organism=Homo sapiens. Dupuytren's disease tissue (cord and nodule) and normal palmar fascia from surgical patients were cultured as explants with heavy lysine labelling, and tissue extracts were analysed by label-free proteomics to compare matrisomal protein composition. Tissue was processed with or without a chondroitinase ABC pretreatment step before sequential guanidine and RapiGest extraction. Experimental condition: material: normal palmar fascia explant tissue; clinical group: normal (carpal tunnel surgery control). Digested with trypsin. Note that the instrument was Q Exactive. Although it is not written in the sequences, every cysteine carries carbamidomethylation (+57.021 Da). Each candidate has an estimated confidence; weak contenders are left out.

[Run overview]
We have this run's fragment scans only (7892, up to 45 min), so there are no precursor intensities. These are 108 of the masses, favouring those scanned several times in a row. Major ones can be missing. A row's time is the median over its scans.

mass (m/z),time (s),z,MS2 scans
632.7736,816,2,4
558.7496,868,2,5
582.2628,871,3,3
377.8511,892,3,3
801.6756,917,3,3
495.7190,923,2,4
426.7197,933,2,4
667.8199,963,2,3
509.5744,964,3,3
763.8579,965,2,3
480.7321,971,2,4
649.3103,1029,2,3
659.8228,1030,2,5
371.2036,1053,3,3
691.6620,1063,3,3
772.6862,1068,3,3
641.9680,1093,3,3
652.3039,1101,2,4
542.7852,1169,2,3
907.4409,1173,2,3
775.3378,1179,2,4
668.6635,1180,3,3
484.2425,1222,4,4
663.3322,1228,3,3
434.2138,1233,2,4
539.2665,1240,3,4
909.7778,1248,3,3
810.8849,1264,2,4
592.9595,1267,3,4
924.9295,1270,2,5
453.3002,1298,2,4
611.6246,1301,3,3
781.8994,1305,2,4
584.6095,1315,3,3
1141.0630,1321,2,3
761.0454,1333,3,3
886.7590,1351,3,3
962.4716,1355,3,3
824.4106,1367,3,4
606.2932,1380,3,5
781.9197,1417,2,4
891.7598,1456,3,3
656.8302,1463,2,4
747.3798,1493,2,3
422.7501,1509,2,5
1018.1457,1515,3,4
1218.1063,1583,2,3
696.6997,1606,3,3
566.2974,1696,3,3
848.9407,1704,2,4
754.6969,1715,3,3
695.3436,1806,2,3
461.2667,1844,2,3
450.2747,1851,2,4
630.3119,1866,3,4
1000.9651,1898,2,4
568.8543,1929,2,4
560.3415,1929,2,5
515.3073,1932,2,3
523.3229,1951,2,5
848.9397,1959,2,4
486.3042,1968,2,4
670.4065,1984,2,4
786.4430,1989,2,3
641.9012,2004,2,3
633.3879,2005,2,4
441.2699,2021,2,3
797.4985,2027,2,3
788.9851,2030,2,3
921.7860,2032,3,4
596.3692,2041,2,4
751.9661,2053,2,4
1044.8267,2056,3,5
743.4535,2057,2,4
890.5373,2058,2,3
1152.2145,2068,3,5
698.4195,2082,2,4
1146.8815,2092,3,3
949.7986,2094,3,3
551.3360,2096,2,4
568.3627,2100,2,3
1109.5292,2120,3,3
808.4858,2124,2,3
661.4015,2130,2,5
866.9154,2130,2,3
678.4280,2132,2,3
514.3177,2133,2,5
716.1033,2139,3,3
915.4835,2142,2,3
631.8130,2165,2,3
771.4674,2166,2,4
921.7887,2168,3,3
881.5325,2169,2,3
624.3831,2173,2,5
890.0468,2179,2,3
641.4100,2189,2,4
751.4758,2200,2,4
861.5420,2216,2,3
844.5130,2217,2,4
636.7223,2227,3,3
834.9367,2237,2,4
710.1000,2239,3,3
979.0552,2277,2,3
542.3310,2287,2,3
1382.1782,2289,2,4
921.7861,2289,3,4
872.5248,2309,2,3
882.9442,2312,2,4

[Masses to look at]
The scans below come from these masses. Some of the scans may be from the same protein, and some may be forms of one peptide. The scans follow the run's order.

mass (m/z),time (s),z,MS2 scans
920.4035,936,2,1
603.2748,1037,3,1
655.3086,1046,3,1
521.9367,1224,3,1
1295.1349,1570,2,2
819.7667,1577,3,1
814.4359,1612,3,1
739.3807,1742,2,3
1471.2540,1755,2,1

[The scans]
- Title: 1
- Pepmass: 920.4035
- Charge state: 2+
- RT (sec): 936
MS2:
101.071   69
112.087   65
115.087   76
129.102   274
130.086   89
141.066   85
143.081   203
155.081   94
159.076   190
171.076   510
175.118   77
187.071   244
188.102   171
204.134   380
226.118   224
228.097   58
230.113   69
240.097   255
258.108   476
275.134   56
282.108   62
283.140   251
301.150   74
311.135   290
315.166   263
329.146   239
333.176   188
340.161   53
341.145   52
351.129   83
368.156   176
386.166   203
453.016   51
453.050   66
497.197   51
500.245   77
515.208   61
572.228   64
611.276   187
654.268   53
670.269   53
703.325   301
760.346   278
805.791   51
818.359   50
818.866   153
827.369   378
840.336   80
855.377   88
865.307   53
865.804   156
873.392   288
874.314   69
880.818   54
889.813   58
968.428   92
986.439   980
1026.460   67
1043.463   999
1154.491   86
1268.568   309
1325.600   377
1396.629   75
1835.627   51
Ions assigned: 204.134: y_2; 333.176: y_3; 703.325: y_7; 760.346: y_8; 873.392: y_9; 986.439: y_10; 1043.463: y_11; 1268.568: y_13; 1325.600: y_14; 1396.629: y_15; 827.369: y_18^2+; 187.071: b_2; 515.208: b_6; 572.228: b_7; 129.102: y_1-H2O; 130.086: y_1-NH3; 315.166: y_3-H2O; 855.377: y_9-H2O; 968.428: y_10-H2O; 1154.491: y_12-NH3; 818.359: y_18-H2O^2+; 282.108: b_3-H2O; 497.197: b_6-H2O; 159.076: a_2; 143.081: int(P[Oxidation]G-CO); 155.081: int(GP); 171.076: int(P[Oxidation]G); 226.118: int(PQ); 240.097: int(P[Oxidation]GS-H2O); 258.108: int(P[Oxidation]GS); 283.140: int(GPQ); 329.146: int(P[Oxidation]GSA); 340.161: int(GPQG); 341.145: int(GP[Oxidation]P[Oxidation]G); 386.166: int(P[Oxidation]GSAG); 101.071: Q immonium
Proposed sequence: GEP[Oxidation]GSAGPQGP[Oxidation]P[Oxidation]GPSGEEGK
Est. probability: 0.70
Lower-ranked matches: none of these (prob. 0.30)

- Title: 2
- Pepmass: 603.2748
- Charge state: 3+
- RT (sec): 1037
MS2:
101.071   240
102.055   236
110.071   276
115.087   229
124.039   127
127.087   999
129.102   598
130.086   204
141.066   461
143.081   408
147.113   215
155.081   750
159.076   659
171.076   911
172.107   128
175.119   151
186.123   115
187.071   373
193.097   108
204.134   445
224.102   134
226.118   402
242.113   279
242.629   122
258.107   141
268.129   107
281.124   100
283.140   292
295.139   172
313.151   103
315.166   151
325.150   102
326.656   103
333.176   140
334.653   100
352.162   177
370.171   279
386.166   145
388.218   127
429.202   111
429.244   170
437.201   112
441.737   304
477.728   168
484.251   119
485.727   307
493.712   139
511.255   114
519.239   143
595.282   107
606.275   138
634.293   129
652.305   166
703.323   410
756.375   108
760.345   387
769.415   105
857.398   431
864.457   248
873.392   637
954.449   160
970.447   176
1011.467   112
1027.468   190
Ions assigned: 147.113: y_1; 204.134: y_2; 333.176: y_3; 519.239: y_5; 606.275: y_6; 703.323: y_7; 352.162: y_7^2+; 760.345: y_8; 873.392: y_9; 437.201: y_9^2+; 970.447: y_10; 485.727: y_10^2+; 1027.468: y_11; 187.071: b_2; 129.102: y_1-H2O; 130.086: y_1-NH3; 186.123: y_2-H2O; 315.166: y_3-H2O; 159.076: a_2; 224.102: int(PGS-H2O); 226.118: int(AGP); 242.113: int(PGS); 268.129: int(GPP[Oxidation]); 283.140: int(GPQ); 313.151: int(PGSA); 325.150: int(GPP[Oxidation]G); 370.171: int(PGSAG); 101.071: Q immonium; 102.055: E immonium
Proposed sequence: GEPGSAGPQGPP[Oxidation]GPSGEEGK
Est. probability: 0.55
Lower-ranked matches: GEP[Oxidation]GSAGPQGPPGPSGEEGK (prob. 0.15); none of these (prob. 0.30)
The peaks do not settle the modification site.

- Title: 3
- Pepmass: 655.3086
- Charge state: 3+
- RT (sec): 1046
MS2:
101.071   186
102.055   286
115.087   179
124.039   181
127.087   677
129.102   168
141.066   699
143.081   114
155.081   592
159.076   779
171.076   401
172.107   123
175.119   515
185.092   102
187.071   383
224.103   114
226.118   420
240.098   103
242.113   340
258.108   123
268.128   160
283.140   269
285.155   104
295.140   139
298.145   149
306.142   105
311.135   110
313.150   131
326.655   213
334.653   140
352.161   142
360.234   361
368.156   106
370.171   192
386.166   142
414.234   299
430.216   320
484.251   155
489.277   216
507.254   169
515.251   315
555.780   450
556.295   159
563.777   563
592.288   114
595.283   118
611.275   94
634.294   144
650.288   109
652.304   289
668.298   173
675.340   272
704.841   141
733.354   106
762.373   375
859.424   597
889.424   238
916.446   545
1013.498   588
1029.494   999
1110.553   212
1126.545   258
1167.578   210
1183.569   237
Ions assigned: 175.119: y_1; 360.234: y_3; 489.277: y_4; 675.340: y_6; 762.373: y_7; 859.424: y_8; 430.216: y_8^2+; 916.446: y_9; 1029.494: y_10; 515.251: y_10^2+; 1126.545: y_11; 563.777: y_11^2+; 1183.569: y_12; 592.288: y_12^2+; 704.841: y_14^2+; 733.354: y_15^2+; 889.424: y_19^2+; 187.071: b_2; 172.107: y_3-NH3^2+; 159.076: a_2; 127.087: int(PG-CO); 143.081: int(P[Oxidation]G-CO); 155.081: int(PG); 171.076: int(P[Oxidation]G); 185.092: int(PS); 224.103: int(PGS-H2O); 226.118: int(PQ); 242.113: int(PGS); 268.128: int(GPP[Oxidation]); 283.140: int(GPQ); 313.150: int(PGSA); 370.171: int(PGSAG); 101.071: Q immonium; 102.055: E immonium
Proposed sequence: GEPGSAGPQGPP[Oxidation]GPSGEEGKR
Est. probability: 0.70
Lower-ranked matches: none of these (prob. 0.30)

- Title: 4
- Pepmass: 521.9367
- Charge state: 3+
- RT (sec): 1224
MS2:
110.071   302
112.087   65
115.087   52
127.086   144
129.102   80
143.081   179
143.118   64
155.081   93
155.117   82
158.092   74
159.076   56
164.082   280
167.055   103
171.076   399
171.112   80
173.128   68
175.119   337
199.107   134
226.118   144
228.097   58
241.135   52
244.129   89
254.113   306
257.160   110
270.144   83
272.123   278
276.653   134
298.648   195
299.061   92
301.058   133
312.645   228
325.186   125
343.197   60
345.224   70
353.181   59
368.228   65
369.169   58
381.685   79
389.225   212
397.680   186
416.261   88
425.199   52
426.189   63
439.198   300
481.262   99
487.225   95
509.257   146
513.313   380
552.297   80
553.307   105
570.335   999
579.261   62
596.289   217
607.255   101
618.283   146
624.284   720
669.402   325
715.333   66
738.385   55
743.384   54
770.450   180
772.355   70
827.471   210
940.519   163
Ions assigned: 175.119: y_1; 345.224: y_3; 416.261: y_4; 513.313: y_5; 257.160: y_5^2+; 570.335: y_6; 669.402: y_7; 770.450: y_8; 827.471: y_9; 940.519: y_10; 487.225: b_5; 624.284: b_6; 312.645: b_6^2+; 369.169: b_7^2+; 397.680: b_8^2+; 158.092: y_1-NH3; 553.307: y_6-NH3; 607.255: b_6-NH3; 439.198: b_9-H2O^2+; 596.289: a_6; 127.086: int(GP-CO); 143.081: int(P[Oxidation]G-CO); 143.118: int(GI-CO); 155.081: int(GP); 159.076: int(TG); 171.076: int(P[Oxidation]G); 171.112: int(GI); 226.118: int(GPA); 254.113: int(P[Oxidation]GT-H2O); 272.123: int(P[Oxidation]GT); 325.186: int(VGPA); 110.071: H immonium; 112.087: R-NH3 immonium
Proposed sequence: DGRTGHP[Oxidation]GTVGPAGIR
Est. probability: 0.90
Lower-ranked matches: none

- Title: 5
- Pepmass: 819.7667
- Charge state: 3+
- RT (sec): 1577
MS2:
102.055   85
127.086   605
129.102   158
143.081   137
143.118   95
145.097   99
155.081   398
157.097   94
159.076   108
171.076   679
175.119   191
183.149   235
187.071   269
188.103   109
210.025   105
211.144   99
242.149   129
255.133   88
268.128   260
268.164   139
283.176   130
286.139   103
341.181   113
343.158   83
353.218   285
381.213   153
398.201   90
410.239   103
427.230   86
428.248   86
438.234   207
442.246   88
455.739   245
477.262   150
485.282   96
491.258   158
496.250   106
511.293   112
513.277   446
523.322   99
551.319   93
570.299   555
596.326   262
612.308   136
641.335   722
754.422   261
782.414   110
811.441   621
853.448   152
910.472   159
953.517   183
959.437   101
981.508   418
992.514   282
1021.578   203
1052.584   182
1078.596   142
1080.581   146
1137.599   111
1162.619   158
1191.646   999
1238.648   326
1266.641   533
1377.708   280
Ions assigned: 175.119: y_1; 570.299: y_6; 641.335: y_7; 754.422: y_8; 811.441: y_9; 1021.578: y_11; 511.293: y_11^2+; 1078.596: y_12; 1191.646: y_13; 596.326: y_13^2+; 1377.708: y_15; 187.071: b_2; 513.277: b_5; 782.414: b_8; 853.448: b_9; 427.230: b_9^2+; 910.472: b_10; 455.739: b_10^2+; 981.508: b_11; 491.258: b_11^2+; 1080.581: b_12; 1137.599: b_13; 1266.641: b_14; 496.250: b_5-NH3; 159.076: a_2; 485.282: a_5; 953.517: a_11; 1052.584: a_12; 1238.648: a_14; 127.086: int(GP-CO); 129.102: int(GV-CO); 143.081: int(P[Oxidation]G-CO); 155.081: int(GP); 157.097: int(GV); 171.076: int(P[Oxidation]G); 183.149: int(PL-CO); 211.144: int(PL); 242.149: int(GIA); 268.128: int(P[Oxidation]GP); 268.164: int(GPL); 286.139: int(VGE); 341.181: int(GLP[Oxidation]G); 381.213: int(P[Oxidation]GPL); 398.201: int(P[Oxidation]GVAG); 438.234: int(P[Oxidation]GPLG); 551.319: int(P[Oxidation]GPLGI); 102.055: E immonium
Proposed sequence: GERGLP[Oxidation]GVAGAVGEP[Oxidation]GPLGIAGPP[Oxidation]GAR
Est. probability: 0.65
Lower-ranked matches: none of these (prob. 0.35)

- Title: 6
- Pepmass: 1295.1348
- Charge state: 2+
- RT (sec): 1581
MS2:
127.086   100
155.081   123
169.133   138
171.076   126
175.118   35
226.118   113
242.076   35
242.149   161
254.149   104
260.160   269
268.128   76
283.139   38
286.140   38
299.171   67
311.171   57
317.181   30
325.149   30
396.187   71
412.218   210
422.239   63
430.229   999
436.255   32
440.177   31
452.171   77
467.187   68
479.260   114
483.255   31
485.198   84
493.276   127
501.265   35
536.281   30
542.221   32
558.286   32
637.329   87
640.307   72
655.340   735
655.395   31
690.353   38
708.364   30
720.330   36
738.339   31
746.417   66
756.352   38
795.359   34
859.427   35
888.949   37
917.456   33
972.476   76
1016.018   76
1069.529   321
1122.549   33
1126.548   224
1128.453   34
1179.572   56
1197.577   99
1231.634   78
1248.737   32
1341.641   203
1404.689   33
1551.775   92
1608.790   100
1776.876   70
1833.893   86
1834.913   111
Ions assigned: 260.160: y_2; 317.181: y_3; 430.229: y_4; 501.265: y_5; 558.286: y_6; 655.340: y_7; 859.427: y_9; 972.476: y_10; 1069.529: y_11; 1126.548: y_12; 1197.577: y_13; 1341.641: y_15; 1551.775: y_17; 1608.790: y_18; 1776.876: y_20; 888.949: y_20^2+; 1833.893: y_21; 917.456: y_21^2+; 756.352: b_9; 242.149: y_2-H2O; 299.171: y_3-H2O; 412.218: y_4-H2O; 242.076: b_3-H2O; 485.198: b_6-H2O; 542.221: b_7-H2O; 738.339: b_9-H2O; 795.359: b_10-H2O; 127.086: int(GP-CO); 155.081: int(GP); 171.076: int(P[Oxidation]G); 226.118: int(GPA); 254.149: int(VGP); 268.128: int(GPP[Oxidation]); 283.139: int(GPAG); 311.171: int(GPVG); 325.149: int(GPP[Oxidation]G); 396.187: int(PGAP[Oxidation]G); 422.239: int(PVGPA); 436.255: int(PAGPI); 479.260: int(PVGPAG); 483.255: int(PIGSAG); 493.276: int(PAGPIG)
Proposed sequence: GSDGSVGPVGPAGPIGSAGPP[Oxidation]GFPGAP[Oxidation]GP[Oxidation]K
Est. probability: 0.75
Lower-ranked matches: none of these (prob. 0.25)

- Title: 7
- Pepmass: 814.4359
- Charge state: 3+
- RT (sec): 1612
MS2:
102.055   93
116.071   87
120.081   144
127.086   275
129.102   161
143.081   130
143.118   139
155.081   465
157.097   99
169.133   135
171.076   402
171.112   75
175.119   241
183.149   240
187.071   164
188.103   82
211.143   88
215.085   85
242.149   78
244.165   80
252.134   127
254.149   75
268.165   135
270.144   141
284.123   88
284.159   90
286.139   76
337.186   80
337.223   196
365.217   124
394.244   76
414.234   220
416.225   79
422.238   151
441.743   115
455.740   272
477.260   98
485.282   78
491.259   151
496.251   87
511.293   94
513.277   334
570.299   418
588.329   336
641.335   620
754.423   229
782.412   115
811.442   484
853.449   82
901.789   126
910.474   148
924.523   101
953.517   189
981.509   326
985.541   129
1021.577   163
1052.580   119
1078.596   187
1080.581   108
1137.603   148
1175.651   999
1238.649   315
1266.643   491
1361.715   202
Ions assigned: 175.119: y_1; 416.225: y_4; 570.299: y_6; 641.335: y_7; 754.423: y_8; 811.442: y_9; 924.523: y_10; 1021.577: y_11; 511.293: y_11^2+; 1078.596: y_12; 1175.651: y_13; 588.329: y_13^2+; 1361.715: y_15; 187.071: b_2; 513.277: b_5; 782.412: b_8; 853.449: b_9; 910.474: b_10; 455.740: b_10^2+; 981.509: b_11; 491.259: b_11^2+; 1080.581: b_12; 1137.603: b_13; 1266.643: b_14; 496.251: b_5-NH3; 485.282: a_5; 953.517: a_11; 1052.580: a_12; 1238.649: a_14; 127.086: int(PG-CO); 129.102: int(GV-CO); 143.081: int(P[Oxidation]G-CO); 143.118: int(GL-CO); 155.081: int(PG); 157.097: int(GV); 171.076: int(P[Oxidation]G); 171.112: int(GL); 183.149: int(PL-CO); 211.143: int(PL); 242.149: int(GIA); 252.134: int(PGP); 268.165: int(GPL); 270.144: int(P[Oxidation]GV); 284.123: int(GEP); 284.159: int(GLP[Oxidation]); 286.139: int(VGE); 365.217: int(PGPL); 422.238: int(PGPLG); 102.055: E immonium
Proposed sequence: GERGLP[Oxidation]GVAGAVGEPGPLGIAGPP[Oxidation]GAR
Est. probability: 0.65
Lower-ranked matches: none of these (prob. 0.35)

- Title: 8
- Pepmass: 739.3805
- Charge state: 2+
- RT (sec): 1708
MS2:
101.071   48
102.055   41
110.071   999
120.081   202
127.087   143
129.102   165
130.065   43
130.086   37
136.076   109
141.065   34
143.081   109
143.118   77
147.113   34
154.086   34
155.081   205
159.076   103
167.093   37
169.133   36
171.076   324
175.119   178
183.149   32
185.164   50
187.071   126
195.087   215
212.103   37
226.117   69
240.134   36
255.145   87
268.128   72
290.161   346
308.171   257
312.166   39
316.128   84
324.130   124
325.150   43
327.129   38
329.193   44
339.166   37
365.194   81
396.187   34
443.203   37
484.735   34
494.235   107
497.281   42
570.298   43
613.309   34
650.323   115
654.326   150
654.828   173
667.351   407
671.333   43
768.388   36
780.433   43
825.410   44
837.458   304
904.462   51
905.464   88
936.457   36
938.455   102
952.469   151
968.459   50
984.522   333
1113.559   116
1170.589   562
Ions assigned: 175.119: y_1; 329.193: y_3; 497.281: y_5; 667.351: y_7; 780.433: y_8; 837.458: y_9; 984.522: y_10; 1113.559: y_11; 1170.589: y_12; 654.326: y_13^2+; 308.171: b_3; 365.194: b_4; 494.235: b_5; 255.145: y_2-NH3; 312.166: y_3-NH3; 650.323: y_7-NH3; 290.161: b_3-H2O; 143.118: a_2; 127.087: int(GP-CO); 143.081: int(P[Oxidation]G-CO); 155.081: int(GP); 159.076: int(GE-CO); 167.093: int(HG-CO); 171.076: int(P[Oxidation]G); 187.071: int(GE); 195.087: int(HG); 226.117: int(GPA); 268.128: int(P[Oxidation]GP); 324.130: int(HGE); 339.166: int(P[Oxidation]GPA); 396.187: int(P[Oxidation]GPAG); 102.055: E immonium; 110.071: H immonium; 120.081: F immonium; 654.828: y_13^2+ iso1
Proposed sequence: GLHGEFGLP[Oxidation]GPAGPR
Est. probability: 0.65
Lower-ranked matches: none of these (prob. 0.35)

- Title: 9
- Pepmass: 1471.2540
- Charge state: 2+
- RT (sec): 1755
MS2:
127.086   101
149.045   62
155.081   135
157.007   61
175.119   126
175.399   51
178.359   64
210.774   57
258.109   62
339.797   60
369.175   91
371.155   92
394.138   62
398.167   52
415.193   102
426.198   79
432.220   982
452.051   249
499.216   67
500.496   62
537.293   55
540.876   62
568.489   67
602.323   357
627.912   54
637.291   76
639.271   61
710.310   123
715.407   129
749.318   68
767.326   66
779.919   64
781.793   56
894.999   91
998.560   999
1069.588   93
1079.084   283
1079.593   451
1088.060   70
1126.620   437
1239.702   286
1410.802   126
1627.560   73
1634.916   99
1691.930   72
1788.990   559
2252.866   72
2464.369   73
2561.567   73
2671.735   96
Ions assigned: 175.119: y_1; 432.220: y_4; 602.323: y_6; 715.407: y_7; 998.560: y_10; 1069.588: y_11; 1126.620: y_12; 1239.702: y_13; 1634.916: y_17; 1691.930: y_18; 1788.990: y_19; 894.999: y_19^2+; 1079.084: y_23^2+; 155.081: b_2; 499.216: b_6; 415.193: y_4-NH3; 639.271: b_8-H2O; 710.310: b_9-H2O; 767.326: b_10-H2O; 127.086: a_2; 258.109: int(GEA); 369.175: int(PP[Oxidation]GT); 371.155: int(PSGE); 426.198: int(P[Oxidation]GTPG); 1079.593: y_23^2+ iso1
Proposed sequence: GPSGEAGTAGPP[Oxidation]GTPGPQGLLGAP[Oxidation]GILGLP[Oxidation]GSR
Est. probability: 0.35
Lower-ranked matches: none of these (prob. 0.65)

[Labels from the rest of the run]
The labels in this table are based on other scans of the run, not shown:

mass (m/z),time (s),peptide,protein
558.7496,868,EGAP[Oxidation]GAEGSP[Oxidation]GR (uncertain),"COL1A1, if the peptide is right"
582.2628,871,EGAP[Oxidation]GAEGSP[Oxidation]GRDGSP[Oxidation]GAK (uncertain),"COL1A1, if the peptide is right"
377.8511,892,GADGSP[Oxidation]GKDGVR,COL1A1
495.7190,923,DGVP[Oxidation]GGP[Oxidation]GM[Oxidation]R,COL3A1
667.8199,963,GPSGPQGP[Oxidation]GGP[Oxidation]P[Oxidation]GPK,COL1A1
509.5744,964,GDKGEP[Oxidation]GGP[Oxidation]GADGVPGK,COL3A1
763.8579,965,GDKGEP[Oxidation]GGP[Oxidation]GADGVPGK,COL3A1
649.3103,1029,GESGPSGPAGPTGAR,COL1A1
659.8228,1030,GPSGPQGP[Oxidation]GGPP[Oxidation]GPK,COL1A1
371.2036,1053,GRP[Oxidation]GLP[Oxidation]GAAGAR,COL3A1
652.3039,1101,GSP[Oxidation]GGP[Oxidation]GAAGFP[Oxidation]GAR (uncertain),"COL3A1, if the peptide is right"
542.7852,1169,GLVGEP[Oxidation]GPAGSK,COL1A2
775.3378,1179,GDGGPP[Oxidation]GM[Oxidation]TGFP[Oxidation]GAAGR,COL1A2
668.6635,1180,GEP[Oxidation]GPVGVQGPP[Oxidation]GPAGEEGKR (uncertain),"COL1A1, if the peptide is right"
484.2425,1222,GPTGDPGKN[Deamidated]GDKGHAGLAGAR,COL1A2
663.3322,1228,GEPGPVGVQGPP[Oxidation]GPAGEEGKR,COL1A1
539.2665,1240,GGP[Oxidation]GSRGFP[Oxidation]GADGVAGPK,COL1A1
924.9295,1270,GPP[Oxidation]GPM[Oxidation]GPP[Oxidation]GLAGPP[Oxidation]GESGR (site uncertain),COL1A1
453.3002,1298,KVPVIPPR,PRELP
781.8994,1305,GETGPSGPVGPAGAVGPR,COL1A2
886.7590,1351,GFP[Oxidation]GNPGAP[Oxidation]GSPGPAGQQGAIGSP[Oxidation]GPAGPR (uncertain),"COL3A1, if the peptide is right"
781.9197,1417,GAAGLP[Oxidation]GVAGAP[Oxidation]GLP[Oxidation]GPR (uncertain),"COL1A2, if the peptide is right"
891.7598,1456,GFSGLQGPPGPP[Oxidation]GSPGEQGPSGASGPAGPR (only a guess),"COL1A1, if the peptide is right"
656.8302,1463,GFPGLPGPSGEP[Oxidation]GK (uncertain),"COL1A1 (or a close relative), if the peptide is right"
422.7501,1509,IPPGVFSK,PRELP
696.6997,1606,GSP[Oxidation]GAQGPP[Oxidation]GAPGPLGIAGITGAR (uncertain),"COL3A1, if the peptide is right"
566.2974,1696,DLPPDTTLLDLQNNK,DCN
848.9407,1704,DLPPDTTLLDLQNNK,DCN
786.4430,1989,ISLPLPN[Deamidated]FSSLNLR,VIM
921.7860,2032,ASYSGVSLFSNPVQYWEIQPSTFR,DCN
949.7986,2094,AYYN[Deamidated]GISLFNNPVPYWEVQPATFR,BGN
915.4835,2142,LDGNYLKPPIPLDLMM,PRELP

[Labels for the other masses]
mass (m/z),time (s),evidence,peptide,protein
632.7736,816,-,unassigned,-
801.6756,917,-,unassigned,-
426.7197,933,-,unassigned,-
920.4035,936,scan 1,GEP[Oxidation]GSAGPQGP[Oxidation]P[Oxidation]GPSGEEGK (uncertain),"COL1A2, if the peptide is right"
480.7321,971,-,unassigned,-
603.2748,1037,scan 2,GEPGSAGPQGPP[Oxidation]GPSGEEGK (uncertain),"COL1A2, if the peptide is right"
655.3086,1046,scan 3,GEPGSAGPQGPP[Oxidation]GPSGEEGKR (uncertain),"COL1A2, if the peptide is right"
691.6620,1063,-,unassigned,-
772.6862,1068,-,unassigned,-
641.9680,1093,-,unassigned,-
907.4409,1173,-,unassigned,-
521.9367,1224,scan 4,DGRTGHP[Oxidation]GTVGPAGIR,COL1A2
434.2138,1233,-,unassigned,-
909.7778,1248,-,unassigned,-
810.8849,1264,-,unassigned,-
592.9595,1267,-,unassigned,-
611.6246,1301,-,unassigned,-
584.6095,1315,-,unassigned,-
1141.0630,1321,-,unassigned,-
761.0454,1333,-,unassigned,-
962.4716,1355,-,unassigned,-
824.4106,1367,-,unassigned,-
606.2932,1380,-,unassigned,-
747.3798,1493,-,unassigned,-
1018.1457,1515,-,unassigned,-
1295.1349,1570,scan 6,GSDGSVGPVGPAGPIGSAGPP[Oxidation]GFPGAP[Oxidation]GP[Oxidation]K (uncertain),"COL1A2, if the peptide is right"
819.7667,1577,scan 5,GERGLP[Oxidation]GVAGAVGEP[Oxidation]GPLGIAGPP[Oxidation]GAR (uncertain),"COL1A2, if the peptide is right"
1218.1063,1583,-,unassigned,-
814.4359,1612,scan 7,GERGLP[Oxidation]GVAGAVGEPGPLGIAGPP[Oxidation]GAR (uncertain),"COL1A2, if the peptide is right"
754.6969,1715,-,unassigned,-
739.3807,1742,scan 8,GLHGEFGLP[Oxidation]GPAGPR (uncertain),"COL1A2, if the peptide is right"
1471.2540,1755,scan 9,GPSGEAGTAGPP[Oxidation]GTPGPQGLLGAP[Oxidation]GILGLP[Oxidation]GSR (only a guess),"COL1A2, if the peptide is right"
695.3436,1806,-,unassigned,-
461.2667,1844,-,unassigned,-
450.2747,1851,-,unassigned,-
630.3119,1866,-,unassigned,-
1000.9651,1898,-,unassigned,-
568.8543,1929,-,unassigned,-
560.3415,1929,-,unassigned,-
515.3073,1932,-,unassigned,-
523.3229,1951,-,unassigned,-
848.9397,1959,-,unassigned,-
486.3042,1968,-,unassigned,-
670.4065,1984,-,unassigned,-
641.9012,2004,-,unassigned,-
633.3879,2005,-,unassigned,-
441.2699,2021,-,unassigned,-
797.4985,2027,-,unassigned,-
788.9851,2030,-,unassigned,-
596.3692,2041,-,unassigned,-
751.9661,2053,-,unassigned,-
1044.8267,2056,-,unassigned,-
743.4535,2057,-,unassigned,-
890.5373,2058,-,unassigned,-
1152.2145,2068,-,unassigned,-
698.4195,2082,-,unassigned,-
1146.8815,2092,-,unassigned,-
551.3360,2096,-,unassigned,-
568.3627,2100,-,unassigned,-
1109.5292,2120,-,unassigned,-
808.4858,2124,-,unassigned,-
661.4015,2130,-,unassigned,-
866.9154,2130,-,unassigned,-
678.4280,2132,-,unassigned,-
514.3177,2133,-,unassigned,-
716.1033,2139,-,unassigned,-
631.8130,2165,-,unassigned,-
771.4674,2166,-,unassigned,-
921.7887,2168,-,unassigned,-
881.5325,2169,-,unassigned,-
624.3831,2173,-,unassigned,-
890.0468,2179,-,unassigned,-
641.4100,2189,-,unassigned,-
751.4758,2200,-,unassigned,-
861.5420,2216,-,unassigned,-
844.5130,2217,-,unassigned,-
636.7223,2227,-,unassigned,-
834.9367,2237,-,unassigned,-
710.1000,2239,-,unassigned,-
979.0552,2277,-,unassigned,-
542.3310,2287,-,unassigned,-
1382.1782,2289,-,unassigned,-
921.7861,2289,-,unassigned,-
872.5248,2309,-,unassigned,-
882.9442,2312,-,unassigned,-